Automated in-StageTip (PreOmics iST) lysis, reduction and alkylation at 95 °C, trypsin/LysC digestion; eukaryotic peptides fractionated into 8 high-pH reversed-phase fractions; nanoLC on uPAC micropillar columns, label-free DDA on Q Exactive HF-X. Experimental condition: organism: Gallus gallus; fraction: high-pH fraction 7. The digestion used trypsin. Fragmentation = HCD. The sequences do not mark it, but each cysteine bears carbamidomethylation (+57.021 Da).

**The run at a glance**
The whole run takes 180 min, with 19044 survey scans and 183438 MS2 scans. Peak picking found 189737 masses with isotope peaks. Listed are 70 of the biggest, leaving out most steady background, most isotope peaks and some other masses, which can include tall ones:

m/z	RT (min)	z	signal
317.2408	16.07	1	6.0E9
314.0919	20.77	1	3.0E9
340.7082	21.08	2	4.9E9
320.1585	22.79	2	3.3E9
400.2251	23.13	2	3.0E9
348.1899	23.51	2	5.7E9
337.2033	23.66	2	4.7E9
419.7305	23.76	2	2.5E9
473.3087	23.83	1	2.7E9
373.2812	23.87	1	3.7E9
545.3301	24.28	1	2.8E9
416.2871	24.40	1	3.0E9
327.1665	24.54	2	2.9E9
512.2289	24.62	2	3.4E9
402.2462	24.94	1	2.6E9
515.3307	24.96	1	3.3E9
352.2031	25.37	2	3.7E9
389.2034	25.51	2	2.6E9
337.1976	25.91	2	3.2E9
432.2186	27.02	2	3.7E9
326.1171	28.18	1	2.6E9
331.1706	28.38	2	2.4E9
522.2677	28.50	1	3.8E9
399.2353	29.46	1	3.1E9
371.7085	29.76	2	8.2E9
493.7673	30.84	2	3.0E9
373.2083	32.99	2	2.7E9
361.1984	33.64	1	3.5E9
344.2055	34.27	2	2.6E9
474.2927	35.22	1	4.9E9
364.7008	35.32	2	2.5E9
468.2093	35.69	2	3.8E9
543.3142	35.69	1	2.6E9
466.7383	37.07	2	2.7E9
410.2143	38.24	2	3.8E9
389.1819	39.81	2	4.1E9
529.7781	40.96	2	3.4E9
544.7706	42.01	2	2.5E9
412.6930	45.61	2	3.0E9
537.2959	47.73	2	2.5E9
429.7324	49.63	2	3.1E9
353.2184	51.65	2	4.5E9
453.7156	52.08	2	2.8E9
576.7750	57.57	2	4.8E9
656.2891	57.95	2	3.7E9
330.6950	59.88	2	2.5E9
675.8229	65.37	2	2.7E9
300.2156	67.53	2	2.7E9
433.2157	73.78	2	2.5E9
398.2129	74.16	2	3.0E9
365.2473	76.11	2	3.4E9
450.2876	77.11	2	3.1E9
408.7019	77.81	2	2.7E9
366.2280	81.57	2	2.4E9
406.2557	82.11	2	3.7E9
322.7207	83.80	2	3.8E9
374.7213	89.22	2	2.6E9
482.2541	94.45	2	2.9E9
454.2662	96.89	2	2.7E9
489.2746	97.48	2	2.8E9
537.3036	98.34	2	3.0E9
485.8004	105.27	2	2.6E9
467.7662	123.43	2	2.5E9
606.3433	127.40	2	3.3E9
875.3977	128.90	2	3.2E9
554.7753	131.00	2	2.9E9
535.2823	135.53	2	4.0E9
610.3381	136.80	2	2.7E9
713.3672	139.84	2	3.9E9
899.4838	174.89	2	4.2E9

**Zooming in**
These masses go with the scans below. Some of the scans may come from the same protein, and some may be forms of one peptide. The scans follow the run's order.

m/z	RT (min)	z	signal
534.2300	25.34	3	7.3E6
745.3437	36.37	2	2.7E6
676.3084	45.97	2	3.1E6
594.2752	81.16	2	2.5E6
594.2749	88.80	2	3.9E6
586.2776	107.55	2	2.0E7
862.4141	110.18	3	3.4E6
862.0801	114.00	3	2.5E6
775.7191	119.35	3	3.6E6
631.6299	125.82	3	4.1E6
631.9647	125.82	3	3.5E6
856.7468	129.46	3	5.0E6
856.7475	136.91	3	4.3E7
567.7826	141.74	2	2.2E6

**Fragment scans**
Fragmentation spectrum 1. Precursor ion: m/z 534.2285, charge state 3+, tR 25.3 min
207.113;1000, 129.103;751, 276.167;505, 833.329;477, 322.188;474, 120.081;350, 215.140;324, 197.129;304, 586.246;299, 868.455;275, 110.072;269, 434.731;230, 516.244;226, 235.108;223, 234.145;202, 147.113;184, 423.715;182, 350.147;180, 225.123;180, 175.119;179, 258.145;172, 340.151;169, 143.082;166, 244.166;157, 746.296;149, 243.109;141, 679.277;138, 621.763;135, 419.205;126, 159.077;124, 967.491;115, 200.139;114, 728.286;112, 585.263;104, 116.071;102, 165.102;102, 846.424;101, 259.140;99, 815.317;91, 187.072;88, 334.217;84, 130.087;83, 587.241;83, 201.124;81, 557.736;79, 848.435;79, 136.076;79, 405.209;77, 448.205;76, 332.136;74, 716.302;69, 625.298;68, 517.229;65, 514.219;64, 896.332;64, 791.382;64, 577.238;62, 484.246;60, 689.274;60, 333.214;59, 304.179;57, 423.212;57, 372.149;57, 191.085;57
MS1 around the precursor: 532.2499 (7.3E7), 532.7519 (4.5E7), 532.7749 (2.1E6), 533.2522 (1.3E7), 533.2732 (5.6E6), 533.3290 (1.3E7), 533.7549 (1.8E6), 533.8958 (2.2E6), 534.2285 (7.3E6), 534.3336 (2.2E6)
Peptide call: ELDAGSSSHMHGDEK with an M+1 precursor, 0.99
Source protein: CDKN1A interacting zinc finger protein 1 (CIZ1, A0A8V1AJK6)
Peak assignments:
m/z 110.072: imm. H
m/z 129.103: y1-H2O
m/z 130.087: y1-NH3
m/z 147.113: y1
m/z 215.140: a2
m/z 225.123: b2-H2O
m/z 258.145: y2-H2O
m/z 340.151: b3-H2O
m/z 350.147: y6-NH3 2+
m/z 448.205: y4
m/z 514.219: y9 2+
m/z 557.736: y10 2+
m/z 577.238: y11-H2O 2+
m/z 585.263: y5
m/z 586.246: y11 2+
m/z 621.763: y12 2+
m/z 679.277: y13 2+
m/z 716.302: y6

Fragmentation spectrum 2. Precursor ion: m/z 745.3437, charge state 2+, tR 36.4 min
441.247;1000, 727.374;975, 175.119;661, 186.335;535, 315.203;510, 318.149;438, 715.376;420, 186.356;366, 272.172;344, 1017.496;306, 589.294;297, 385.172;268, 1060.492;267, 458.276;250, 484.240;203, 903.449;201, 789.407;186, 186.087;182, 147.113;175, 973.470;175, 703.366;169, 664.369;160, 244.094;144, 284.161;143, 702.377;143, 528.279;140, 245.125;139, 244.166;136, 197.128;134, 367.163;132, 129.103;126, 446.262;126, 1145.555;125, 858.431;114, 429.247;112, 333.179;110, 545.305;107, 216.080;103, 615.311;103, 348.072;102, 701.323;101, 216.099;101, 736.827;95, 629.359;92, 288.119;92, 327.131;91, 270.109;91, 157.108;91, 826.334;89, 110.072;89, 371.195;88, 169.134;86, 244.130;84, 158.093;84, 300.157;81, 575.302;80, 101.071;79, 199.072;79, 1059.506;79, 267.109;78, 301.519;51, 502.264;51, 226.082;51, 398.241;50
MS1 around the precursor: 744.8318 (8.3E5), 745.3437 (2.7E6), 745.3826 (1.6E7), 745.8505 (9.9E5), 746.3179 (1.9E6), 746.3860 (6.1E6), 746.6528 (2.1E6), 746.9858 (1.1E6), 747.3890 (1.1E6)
Peptide call: AGSEQNNSLSTEPR, 0.90
Source protein: CDKN1A interacting zinc finger protein 1 (CIZ1, A0A8V1AJK6)
Peak assignments:
m/z 101.071: a2
m/z 157.108: y1-H2O
m/z 158.093: y1-NH3
m/z 175.119: y1
m/z 216.099: b3
m/z 272.172: y2
m/z 327.131: b4-H2O
m/z 502.264: y4
m/z 589.294: y5
m/z 701.323: y13-NH3 2+
m/z 702.377: y6
m/z 736.827: parent-NH3 2+
m/z 789.407: y7
m/z 903.449: y8
m/z 1017.496: y9
m/z 1145.555: y10

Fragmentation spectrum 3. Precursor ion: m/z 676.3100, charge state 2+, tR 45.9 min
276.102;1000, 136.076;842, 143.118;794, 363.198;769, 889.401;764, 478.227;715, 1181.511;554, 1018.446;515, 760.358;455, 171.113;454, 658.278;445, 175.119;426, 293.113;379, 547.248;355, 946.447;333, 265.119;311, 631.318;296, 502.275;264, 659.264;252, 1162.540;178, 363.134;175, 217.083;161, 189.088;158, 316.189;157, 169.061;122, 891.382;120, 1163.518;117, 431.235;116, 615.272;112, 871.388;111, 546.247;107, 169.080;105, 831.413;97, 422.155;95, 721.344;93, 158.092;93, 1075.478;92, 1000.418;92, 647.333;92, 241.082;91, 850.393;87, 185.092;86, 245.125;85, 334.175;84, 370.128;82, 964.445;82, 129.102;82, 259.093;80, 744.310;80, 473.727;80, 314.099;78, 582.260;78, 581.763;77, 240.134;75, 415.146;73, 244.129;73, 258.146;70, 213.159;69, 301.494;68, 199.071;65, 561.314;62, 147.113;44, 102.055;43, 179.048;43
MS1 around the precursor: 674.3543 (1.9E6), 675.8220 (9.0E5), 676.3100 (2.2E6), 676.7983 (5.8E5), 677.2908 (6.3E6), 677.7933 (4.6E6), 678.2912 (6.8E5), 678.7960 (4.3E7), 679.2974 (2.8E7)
Peptide call: AVYEEEEANAAR, 0.99
Source protein: CDKN1A interacting zinc finger protein 1 (CIZ1, A0A8V1AJK6)
Peak assignments:
m/z 102.055: imm. E
m/z 136.076: imm. Y
m/z 143.118: a2
m/z 158.092: y1-NH3
m/z 171.113: b2
m/z 175.119: y1
m/z 241.082: int EE-H2O
m/z 259.093: int EE
m/z 265.119: int YE-CO
m/z 293.113: int YE
m/z 334.175: b3
m/z 422.155: int YEE
m/z 431.235: y4
m/z 502.275: y5
m/z 631.318: y6
m/z 760.358: y7
m/z 871.388: y8-H2O
m/z 889.401: y8
m/z 1018.446: y9
m/z 1181.511: y10

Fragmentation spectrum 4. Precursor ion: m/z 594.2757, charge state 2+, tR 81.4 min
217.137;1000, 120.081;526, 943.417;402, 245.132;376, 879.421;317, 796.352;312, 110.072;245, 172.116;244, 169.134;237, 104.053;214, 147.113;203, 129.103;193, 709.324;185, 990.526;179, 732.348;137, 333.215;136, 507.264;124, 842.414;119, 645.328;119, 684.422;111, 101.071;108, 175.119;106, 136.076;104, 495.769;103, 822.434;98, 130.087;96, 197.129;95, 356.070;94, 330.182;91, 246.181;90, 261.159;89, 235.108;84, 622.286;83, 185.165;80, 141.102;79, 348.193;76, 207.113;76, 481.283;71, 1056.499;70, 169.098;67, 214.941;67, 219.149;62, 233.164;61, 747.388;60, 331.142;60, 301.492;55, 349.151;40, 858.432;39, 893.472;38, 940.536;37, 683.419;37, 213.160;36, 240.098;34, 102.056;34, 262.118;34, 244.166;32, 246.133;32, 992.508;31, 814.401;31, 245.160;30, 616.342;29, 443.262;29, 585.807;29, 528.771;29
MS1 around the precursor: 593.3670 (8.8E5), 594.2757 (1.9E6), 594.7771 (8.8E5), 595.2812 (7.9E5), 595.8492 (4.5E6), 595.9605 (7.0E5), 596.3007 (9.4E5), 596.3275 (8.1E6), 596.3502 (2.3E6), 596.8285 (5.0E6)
Peptide call: MLFSSN[+0.9840]GGM[+15.9949]VK, 0.99
Source protein: Polypyrimidine tract-binding protein 1 (PTBP1, A0A8V1ABY0)
Peak assignments:
m/z 104.053: imm. M
m/z 120.081: imm. F
m/z 129.103: y1-H2O
m/z 130.087: y1-NH3
m/z 147.113: y1
m/z 207.113: int FS-CO
m/z 217.137: a2
m/z 233.164: int LF-CO
m/z 235.108: int FS
m/z 245.132: b2
m/z 246.181: y2
m/z 261.159: int LF
m/z 330.182: int LFS-H2O
m/z 348.193: int LFS
m/z 443.262: y5-CH4SO
m/z 507.264: y5
m/z 622.286: y6
m/z 709.324: y7
m/z 796.352: y8
m/z 879.421: y9-CH4SO
m/z 943.417: y9
m/z 992.508: y10-CH4SO
m/z 1056.499: y10

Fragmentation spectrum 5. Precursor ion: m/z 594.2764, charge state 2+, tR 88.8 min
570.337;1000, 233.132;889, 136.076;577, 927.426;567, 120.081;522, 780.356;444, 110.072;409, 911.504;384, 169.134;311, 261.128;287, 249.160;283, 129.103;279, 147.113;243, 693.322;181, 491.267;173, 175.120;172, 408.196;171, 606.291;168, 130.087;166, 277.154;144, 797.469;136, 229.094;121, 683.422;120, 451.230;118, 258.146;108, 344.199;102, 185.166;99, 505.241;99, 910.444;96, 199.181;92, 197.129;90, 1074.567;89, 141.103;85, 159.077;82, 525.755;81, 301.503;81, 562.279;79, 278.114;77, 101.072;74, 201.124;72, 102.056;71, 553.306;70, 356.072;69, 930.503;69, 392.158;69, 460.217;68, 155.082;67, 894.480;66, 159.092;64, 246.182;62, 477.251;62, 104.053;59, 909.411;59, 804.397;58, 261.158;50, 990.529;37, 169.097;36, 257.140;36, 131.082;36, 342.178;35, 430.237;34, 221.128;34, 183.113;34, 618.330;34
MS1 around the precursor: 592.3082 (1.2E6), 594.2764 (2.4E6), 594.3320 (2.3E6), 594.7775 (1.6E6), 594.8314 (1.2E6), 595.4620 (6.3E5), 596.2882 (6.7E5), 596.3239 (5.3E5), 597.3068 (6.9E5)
Peptide call: M[+15.9949]LFSSN[+0.9840]GGMVK, 0.99
Source protein: Polypyrimidine tract-binding protein 1 (PTBP1, A0A8V1ABY0)
Peak assignments:
m/z 104.053: imm. M
m/z 120.081: imm. F
m/z 129.103: y1-H2O
m/z 130.087: y1-NH3
m/z 147.113: y1
m/z 197.129: b2-CH4SO
m/z 233.132: a2
m/z 246.182: y2
m/z 261.128: b2
m/z 344.199: b3-CH4SO
m/z 408.196: b3
m/z 491.267: y5
m/z 562.279: parent-CH4SO 2+
m/z 606.291: y6
m/z 693.322: y7
m/z 780.356: y8
m/z 909.411: y9-H2O
m/z 927.426: y9

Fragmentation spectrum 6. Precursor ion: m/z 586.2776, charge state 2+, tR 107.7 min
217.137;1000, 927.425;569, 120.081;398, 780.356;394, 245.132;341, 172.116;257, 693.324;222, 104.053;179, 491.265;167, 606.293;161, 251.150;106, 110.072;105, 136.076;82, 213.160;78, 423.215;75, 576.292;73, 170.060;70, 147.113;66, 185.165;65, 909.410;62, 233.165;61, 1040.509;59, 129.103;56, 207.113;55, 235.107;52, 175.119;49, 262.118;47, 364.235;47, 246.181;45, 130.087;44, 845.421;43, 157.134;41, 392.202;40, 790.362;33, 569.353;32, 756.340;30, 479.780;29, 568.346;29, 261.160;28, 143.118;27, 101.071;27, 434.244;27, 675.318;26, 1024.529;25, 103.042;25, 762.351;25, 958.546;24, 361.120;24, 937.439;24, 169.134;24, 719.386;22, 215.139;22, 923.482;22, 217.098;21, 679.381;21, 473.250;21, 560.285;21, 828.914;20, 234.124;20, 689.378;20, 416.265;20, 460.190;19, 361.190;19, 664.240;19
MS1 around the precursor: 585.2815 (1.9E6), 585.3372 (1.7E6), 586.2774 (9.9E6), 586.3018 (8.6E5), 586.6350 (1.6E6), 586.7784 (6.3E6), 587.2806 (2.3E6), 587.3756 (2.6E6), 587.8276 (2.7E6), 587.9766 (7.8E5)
Compared with scan 4, the neutral mass is about 16.00 Da lighter. Shared peaks include that scan's b2, y1 and y2. Shifted by that mass: scan 4's y5 to 491.265, y6 to 606.293, y7 to 693.324, y8 to 780.356, y9 to 927.425.
Peptide call: MLFSSN[+0.9840]GGMVK, 0.99
Source protein: Polypyrimidine tract-binding protein 1 (PTBP1, A0A8V1ABY0)
Peak assignments:
m/z 104.053: imm. M
m/z 120.081: imm. F
m/z 129.103: y1-H2O
m/z 130.087: y1-NH3
m/z 147.113: y1
m/z 207.113: int FS-CO
m/z 217.098: int FS-H2O
m/z 217.137: a2
m/z 233.165: int LF-CO
m/z 235.107: int FS
m/z 245.132: b2
m/z 246.181: y2
m/z 261.160: int LF
m/z 361.120: int N[+0.9840]GGM
m/z 392.202: b3
m/z 434.244: y4
m/z 491.265: y5
m/z 606.293: y6
m/z 675.318: y7-H2O
m/z 693.324: y7
m/z 762.351: y8-H2O
m/z 780.356: y8
m/z 909.410: y9-H2O
m/z 927.425: y9
m/z 1040.509: y10

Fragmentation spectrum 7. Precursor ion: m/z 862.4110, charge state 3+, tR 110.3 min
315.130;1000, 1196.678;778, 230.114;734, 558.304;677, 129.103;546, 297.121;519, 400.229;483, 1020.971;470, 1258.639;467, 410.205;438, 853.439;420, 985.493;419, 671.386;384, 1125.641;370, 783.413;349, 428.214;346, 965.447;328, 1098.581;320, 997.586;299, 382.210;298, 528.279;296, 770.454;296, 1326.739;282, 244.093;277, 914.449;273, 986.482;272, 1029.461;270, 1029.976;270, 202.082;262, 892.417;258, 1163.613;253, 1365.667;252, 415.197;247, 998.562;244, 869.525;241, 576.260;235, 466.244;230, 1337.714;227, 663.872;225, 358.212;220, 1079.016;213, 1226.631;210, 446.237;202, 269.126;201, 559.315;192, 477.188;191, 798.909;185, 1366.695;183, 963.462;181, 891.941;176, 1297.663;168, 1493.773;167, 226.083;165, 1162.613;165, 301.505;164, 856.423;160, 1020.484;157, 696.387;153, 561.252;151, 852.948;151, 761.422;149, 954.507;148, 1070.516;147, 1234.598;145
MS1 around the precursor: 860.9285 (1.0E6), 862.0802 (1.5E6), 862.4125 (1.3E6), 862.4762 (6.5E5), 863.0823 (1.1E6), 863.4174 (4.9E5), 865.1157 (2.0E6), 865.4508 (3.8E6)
Peptide call: ENALVQM[+15.9949]ADGNQAQLAMSHLNGQK with an M+1 precursor, 0.90 or ENALVQ[+0.9840]M[+15.9949]ADGNQAQLAMSHLNGQK, 0.05
Either deamidation, or the instrument picked a heavier isotope.
Source protein: Polypyrimidine tract-binding protein 1 (PTBP1, A0A8V1ABY0)
Peak assignments, assuming the first:
m/z 129.103: y1-H2O
m/z 226.083: b2-H2O
m/z 244.093: b2
m/z 297.121: b3-H2O
m/z 315.130: b3
m/z 410.205: b4-H2O
m/z 428.214: b4
m/z 446.237: y4
m/z 559.315: y5
m/z 696.387: y6
m/z 783.413: y7
m/z 798.909: y15 2+
m/z 856.423: y16 2+
m/z 891.941: y17 2+
m/z 914.449: y8
m/z 965.447: y18 2+
m/z 985.493: y9
m/z 1020.484: y19-H2O 2+
m/z 1020.971: y19-NH3 2+
m/z 1029.461: y19 2+
m/z 1070.516: y20-NH3 2+
m/z 1079.016: y20 2+
m/z 1098.581: y10
m/z 1226.631: y11
m/z 1297.663: y12

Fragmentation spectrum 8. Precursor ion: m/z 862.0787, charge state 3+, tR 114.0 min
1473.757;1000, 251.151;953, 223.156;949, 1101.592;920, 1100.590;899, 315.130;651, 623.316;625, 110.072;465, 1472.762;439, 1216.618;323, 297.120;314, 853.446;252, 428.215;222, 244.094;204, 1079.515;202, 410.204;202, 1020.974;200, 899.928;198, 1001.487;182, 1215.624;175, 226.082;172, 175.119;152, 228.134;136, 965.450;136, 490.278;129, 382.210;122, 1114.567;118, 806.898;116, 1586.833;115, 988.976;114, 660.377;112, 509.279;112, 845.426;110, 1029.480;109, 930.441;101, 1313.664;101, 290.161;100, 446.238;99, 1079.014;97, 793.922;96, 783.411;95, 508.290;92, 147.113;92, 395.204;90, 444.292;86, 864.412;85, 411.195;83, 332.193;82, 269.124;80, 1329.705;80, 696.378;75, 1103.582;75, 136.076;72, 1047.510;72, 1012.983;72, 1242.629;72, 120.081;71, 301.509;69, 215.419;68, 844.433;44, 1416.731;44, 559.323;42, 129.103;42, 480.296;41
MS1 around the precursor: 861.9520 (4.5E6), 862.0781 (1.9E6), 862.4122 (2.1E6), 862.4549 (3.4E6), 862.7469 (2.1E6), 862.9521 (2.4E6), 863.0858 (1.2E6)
Peptide call: ENALVQMADGNQAQLAM[+15.9949]SHLNGQK, 0.99
Source protein: Polypyrimidine tract-binding protein 1 (PTBP1, A0A8V1ABY0)
Peak assignments:
m/z 110.072: imm. H
m/z 129.103: y1-H2O
m/z 147.113: y1
m/z 226.082: b2-H2O
m/z 244.094: b2
m/z 297.120: b3-H2O
m/z 315.130: b3
m/z 332.193: y3
m/z 410.204: b4-H2O
m/z 428.215: b4
m/z 446.238: y4
m/z 559.323: y5
m/z 696.378: y6
m/z 783.411: y7
m/z 806.898: y15 2+
m/z 864.412: y16 2+
m/z 899.928: y17 2+
m/z 930.441: y8
m/z 965.450: y18 2+
m/z 1001.487: y9
m/z 1020.974: y19-NH3 2+
m/z 1079.014: y20 2+
m/z 1079.515: y20 2+ isotope
m/z 1114.567: y10
m/z 1242.629: y11
m/z 1313.664: y12
Likely also present: HIGSIDPSCNVVGVIR, charge 2, m/z 861.95; its peaks: y1 175.119, b2 251.151, b4 395.204, y4 444.292, b5 508.290, b6 623.316, y10 1100.590, y11 1215.624, y14 1472.762

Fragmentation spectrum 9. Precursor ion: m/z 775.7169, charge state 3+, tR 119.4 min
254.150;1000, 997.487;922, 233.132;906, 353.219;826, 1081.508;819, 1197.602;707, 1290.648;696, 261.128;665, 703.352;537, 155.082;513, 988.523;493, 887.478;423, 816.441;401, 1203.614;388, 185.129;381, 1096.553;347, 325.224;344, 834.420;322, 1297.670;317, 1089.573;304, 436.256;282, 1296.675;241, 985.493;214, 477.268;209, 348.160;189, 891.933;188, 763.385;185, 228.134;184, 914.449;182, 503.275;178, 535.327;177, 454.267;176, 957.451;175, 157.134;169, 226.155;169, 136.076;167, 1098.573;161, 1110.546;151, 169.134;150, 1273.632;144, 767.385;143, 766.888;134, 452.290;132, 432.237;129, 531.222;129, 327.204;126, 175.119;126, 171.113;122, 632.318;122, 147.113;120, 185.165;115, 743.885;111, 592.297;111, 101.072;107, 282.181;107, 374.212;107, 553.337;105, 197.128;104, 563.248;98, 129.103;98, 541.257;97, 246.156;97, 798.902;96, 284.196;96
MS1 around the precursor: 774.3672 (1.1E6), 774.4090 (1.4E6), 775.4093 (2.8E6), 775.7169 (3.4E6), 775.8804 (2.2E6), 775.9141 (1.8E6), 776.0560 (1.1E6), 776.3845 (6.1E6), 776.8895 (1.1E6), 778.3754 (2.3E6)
Peptide call: ALVQMADGNQAQLAMSHLNGQK, 0.98
Source protein: Polypyrimidine tract-binding protein 1 (PTBP1, A0A8V1ABY0)
Peak assignments:
m/z 101.072: imm. Q
m/z 129.103: y1-H2O
m/z 147.113: y1
m/z 157.134: a2
m/z 185.129: b2
m/z 284.196: b3
m/z 798.902: y15 2+
m/z 891.933: y17 2+
m/z 914.449: y8
m/z 957.451: y18 2+
m/z 985.493: y9
m/z 997.487: b19 2+
m/z 1081.508: b11-H2O
m/z 1098.573: y10
m/z 1297.670: y12

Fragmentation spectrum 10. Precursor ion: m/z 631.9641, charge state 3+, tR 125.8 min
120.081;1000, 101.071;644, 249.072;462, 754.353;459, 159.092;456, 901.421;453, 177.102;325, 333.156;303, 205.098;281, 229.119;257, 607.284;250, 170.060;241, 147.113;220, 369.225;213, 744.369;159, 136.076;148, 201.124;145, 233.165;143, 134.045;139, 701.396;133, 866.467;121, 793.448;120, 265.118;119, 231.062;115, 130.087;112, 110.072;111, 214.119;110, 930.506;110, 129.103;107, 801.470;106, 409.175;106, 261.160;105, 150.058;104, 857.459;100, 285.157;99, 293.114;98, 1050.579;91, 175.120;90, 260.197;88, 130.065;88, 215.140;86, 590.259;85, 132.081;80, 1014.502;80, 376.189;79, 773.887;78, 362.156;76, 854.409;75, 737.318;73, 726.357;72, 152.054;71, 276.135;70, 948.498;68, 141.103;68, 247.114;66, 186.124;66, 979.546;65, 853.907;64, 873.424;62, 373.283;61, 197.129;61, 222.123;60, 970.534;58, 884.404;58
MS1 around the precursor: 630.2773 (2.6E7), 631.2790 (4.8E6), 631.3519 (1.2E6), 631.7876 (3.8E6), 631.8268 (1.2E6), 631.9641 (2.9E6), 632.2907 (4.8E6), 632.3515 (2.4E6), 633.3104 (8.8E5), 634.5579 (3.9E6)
Peptide call: WCNTCQIHFTGDLIK with an M+1 precursor, 0.90
Source protein: CDKN1A interacting zinc finger protein 1 (CIZ1, A0A8V1AJK6)
Peak assignments:
m/z 101.071: imm. Q
m/z 110.072: imm. H
m/z 120.081: imm. F
m/z 129.103: y1-H2O
m/z 130.087: y1-NH3
m/z 147.113: y1
m/z 159.092: imm. W
m/z 260.197: y2
m/z 373.283: y3
m/z 773.887: y13 2+
m/z 793.448: y7
m/z 853.907: y14 2+
m/z 854.409: y14 2+ isotope
m/z 930.506: y8

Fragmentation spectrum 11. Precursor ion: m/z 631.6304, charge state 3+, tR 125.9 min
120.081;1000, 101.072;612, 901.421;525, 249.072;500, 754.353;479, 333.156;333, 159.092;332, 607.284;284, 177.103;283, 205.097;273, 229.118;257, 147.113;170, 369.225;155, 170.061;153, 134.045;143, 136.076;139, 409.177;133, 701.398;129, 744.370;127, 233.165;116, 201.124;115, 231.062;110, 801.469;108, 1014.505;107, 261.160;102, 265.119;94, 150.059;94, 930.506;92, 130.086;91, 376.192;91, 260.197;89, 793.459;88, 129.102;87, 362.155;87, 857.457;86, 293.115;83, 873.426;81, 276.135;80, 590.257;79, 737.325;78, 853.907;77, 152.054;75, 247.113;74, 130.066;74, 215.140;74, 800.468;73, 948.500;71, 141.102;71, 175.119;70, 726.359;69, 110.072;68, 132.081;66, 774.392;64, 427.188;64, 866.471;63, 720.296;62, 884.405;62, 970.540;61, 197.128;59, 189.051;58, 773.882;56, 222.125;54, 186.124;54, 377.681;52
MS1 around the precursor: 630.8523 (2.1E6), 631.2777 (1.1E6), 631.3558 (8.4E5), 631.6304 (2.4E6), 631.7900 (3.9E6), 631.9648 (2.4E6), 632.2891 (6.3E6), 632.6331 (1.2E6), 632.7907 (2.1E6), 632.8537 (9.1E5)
Peptide call: WCNTCQIHFTGDLIK, 0.90
Source protein: CDKN1A interacting zinc finger protein 1 (CIZ1, A0A8V1AJK6)
Peak assignments:
m/z 101.072: imm. Q
m/z 110.072: imm. H
m/z 120.081: imm. F
m/z 129.102: y1-H2O
m/z 130.086: y1-NH3
m/z 147.113: y1
m/z 159.092: imm. W
m/z 260.197: y2
m/z 773.882: y13 2+
m/z 853.907: y14 2+
m/z 930.506: y8
Likely also present: EYLLDM[+15.9949]IPPR, charge 2, m/z 631.82; its peaks: y1 175.119, b2 293.115, y3 369.225, y6 744.370, y7 857.457, y8 970.540

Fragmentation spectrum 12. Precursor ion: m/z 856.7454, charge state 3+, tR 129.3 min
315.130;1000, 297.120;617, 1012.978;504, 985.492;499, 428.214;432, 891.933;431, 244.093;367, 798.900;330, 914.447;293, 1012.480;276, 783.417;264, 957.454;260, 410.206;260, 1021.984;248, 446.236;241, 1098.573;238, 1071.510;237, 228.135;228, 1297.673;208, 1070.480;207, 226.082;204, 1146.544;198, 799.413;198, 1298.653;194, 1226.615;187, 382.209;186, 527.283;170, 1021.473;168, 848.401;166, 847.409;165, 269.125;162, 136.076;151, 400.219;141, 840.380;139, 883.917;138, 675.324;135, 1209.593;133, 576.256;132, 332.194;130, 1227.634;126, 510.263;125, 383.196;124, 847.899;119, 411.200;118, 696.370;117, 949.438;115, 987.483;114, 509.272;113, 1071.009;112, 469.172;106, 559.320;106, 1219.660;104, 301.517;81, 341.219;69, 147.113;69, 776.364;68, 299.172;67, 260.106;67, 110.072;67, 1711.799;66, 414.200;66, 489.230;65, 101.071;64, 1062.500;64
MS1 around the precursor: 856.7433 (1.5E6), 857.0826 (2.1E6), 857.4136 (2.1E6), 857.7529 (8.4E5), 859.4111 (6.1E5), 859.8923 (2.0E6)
Relative to scan 8, this peptide measures about 16.00 Da lighter. Shared peaks include that scan's b2, b3, b4, y1, y3, y4, y5 and y7. Shifted by that mass, divided by the ion's charge: scan 8's y8 to 914.447, y9 to 985.492, y10 to 1098.573, y12 to 1297.673, y15 2+ to 798.900.
Peptide call: ENALVQMADGNQAQLAMSHLNGQK, 0.99
Source protein: Polypyrimidine tract-binding protein 1 (PTBP1, A0A8V1ABY0)
Peak assignments:
m/z 101.071: imm. Q
m/z 110.072: imm. H
m/z 147.113: y1
m/z 226.082: b2-H2O
m/z 228.135: int VQ
m/z 244.093: b2
m/z 260.106: int QM
m/z 297.120: b3-H2O
m/z 299.172: int NAL
m/z 315.130: b3
m/z 332.194: y3
m/z 341.219: int LVQ
m/z 400.219: a4
m/z 410.206: b4-H2O
m/z 428.214: b4
m/z 446.236: y4
m/z 509.272: b5-H2O
m/z 510.263: b5-NH3
m/z 527.283: b5
m/z 559.320: y5
m/z 783.417: y7
m/z 798.900: y15 2+
m/z 847.409: y16-H2O 2+
m/z 847.899: y16-NH3 2+
m/z 848.401: y16-NH3 2+ isotope
m/z 891.933: y17 2+
m/z 914.447: y8
m/z 957.454: y18 2+
m/z 985.492: y9
m/z 1012.480: y19-H2O 2+
m/z 1012.978: y19-NH3 2+
m/z 1021.473: y19 2+
m/z 1062.500: y20-NH3 2+
m/z 1071.009: y20 2+
m/z 1071.510: y20 2+ isotope
m/z 1098.573: y10
m/z 1209.593: y11-NH3
m/z 1297.673: y12

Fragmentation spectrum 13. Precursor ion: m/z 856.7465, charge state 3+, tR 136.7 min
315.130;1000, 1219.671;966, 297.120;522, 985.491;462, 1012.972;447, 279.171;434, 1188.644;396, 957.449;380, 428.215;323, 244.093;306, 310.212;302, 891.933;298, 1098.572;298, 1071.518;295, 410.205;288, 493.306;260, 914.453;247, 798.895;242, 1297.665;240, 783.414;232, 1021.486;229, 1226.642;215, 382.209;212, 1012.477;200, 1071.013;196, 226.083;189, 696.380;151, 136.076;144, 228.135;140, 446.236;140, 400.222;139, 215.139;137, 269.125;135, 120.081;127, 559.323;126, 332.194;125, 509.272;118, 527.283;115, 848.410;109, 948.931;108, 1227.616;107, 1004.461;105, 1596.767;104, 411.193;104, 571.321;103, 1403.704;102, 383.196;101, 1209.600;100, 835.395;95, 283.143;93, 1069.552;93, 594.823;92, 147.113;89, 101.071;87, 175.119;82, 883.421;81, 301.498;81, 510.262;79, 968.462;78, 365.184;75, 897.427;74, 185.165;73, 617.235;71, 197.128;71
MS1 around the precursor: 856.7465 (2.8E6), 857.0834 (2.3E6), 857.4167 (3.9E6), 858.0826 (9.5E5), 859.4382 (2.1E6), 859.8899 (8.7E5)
The same precursor as scan 12, but 7 min later. Shared peaks include that scan's y9, y10, y12, y15 2+, y17 2+, y18 2+, y19 2+ and y20 2+.
Peptide call: ENALVQMADGNQAQLAMSHLNGQK, 0.99
Source protein: Polypyrimidine tract-binding protein 1 (PTBP1, A0A8V1ABY0)
Peak assignments:
m/z 101.071: imm. Q
m/z 147.113: y1
m/z 226.083: b2-H2O
m/z 228.135: int VQ
m/z 244.093: b2
m/z 297.120: b3-H2O
m/z 315.130: b3
m/z 332.194: y3
m/z 400.222: a4
m/z 410.205: b4-H2O
m/z 411.193: b4-NH3
m/z 428.215: b4
m/z 446.236: y4
m/z 509.272: b5-H2O
m/z 510.262: b5-NH3
m/z 527.283: b5
m/z 559.323: y5
m/z 696.380: y6
m/z 783.414: y7
m/z 798.895: y15 2+
m/z 883.421: y17-NH3 2+
m/z 891.933: y17 2+
m/z 897.427: y8-NH3
m/z 914.453: y8
m/z 948.931: y18-NH3 2+
m/z 957.449: y18 2+
m/z 968.462: y9-NH3
m/z 985.491: y9
m/z 1012.477: y19-H2O 2+
m/z 1012.972: y19-NH3 2+
m/z 1021.486: y19 2+
m/z 1071.013: y20 2+
m/z 1071.518: y20 2+ isotope
m/z 1098.572: y10
m/z 1209.600: y11-NH3
m/z 1226.642: y11
m/z 1297.665: y12

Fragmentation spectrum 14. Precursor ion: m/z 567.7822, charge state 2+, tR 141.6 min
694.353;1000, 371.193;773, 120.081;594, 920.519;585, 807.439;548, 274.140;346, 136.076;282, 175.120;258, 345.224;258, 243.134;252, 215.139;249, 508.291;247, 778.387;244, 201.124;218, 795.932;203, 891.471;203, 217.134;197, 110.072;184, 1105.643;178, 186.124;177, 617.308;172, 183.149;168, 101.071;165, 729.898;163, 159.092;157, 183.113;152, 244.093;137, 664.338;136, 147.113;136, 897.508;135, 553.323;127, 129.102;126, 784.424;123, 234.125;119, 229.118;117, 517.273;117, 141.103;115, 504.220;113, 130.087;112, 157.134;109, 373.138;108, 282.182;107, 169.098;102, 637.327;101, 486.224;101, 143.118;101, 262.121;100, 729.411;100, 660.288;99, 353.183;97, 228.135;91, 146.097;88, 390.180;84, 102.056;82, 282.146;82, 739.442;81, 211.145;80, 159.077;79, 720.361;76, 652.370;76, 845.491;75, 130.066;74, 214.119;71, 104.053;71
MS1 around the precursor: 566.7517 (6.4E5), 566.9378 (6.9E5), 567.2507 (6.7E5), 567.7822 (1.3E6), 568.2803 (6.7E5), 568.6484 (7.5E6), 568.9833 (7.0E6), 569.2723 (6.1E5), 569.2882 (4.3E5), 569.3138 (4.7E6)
Peptide call: NFQNIFPPSA, 0.99
Source protein: Polypyrimidine tract-binding protein 1 (PTBP1, A0A8V1ABY0) (or a close relative)
Peak assignments:
m/z 101.071: imm. Q
m/z 120.081: imm. F
m/z 159.077: y2-H2O
m/z 234.125: a2
m/z 262.121: b2
m/z 274.140: y3
m/z 282.146: int PPS
m/z 353.183: y4-H2O
m/z 371.193: y4
m/z 390.180: b3
m/z 504.220: b4
m/z 617.308: b5

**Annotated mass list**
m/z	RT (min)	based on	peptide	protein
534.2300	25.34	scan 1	ELDAGSSSHMHGDEK with an M+1 precursor	CIZ1
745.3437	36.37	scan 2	AGSEQNNSLSTEPR	CIZ1
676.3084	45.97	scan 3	AVYEEEEANAAR	CIZ1
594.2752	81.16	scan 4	MLFSSN[+0.9840]GGM[+15.9949]VK	PTBP1
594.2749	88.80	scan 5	M[+15.9949]LFSSN[+0.9840]GGMVK	PTBP1
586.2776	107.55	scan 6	MLFSSN[+0.9840]GGMVK	PTBP1
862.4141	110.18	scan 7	ENALVQM[+15.9949]ADGNQAQLAMSHLNGQK with an M+1 precursor	PTBP1
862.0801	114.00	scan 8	ENALVQMADGNQAQLAM[+15.9949]SHLNGQK	PTBP1
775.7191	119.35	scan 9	ALVQMADGNQAQLAMSHLNGQK	PTBP1
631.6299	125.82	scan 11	WCNTCQIHFTGDLIK	CIZ1
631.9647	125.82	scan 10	WCNTCQIHFTGDLIK with an M+1 precursor	CIZ1
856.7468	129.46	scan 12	ENALVQMADGNQAQLAMSHLNGQK	PTBP1
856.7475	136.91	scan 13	ENALVQMADGNQAQLAMSHLNGQK	PTBP1
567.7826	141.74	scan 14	NFQNIFPPSA	PTBP1 (or a close relative)

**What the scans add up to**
- Scans 1, 2, 3, 10 and 11: 4 peptides of CDKN1A interacting zinc finger protein 1 (CIZ1, A0A8V1AJK6). These scans cover residues 131-145, 154-167, 347-361 and 659-670 of its 728 residues.
- Scans 4, 5, 6, 7, 8, 9, 12, 13 and 14: 4 peptides of Polypyrimidine tract-binding protein 1 (PTBP1, A0A8V1ABY0). These scans cover residues 404-427, 474-483 and 501-511 of its 560 residues. 1 of the peptides could also come from a close relative.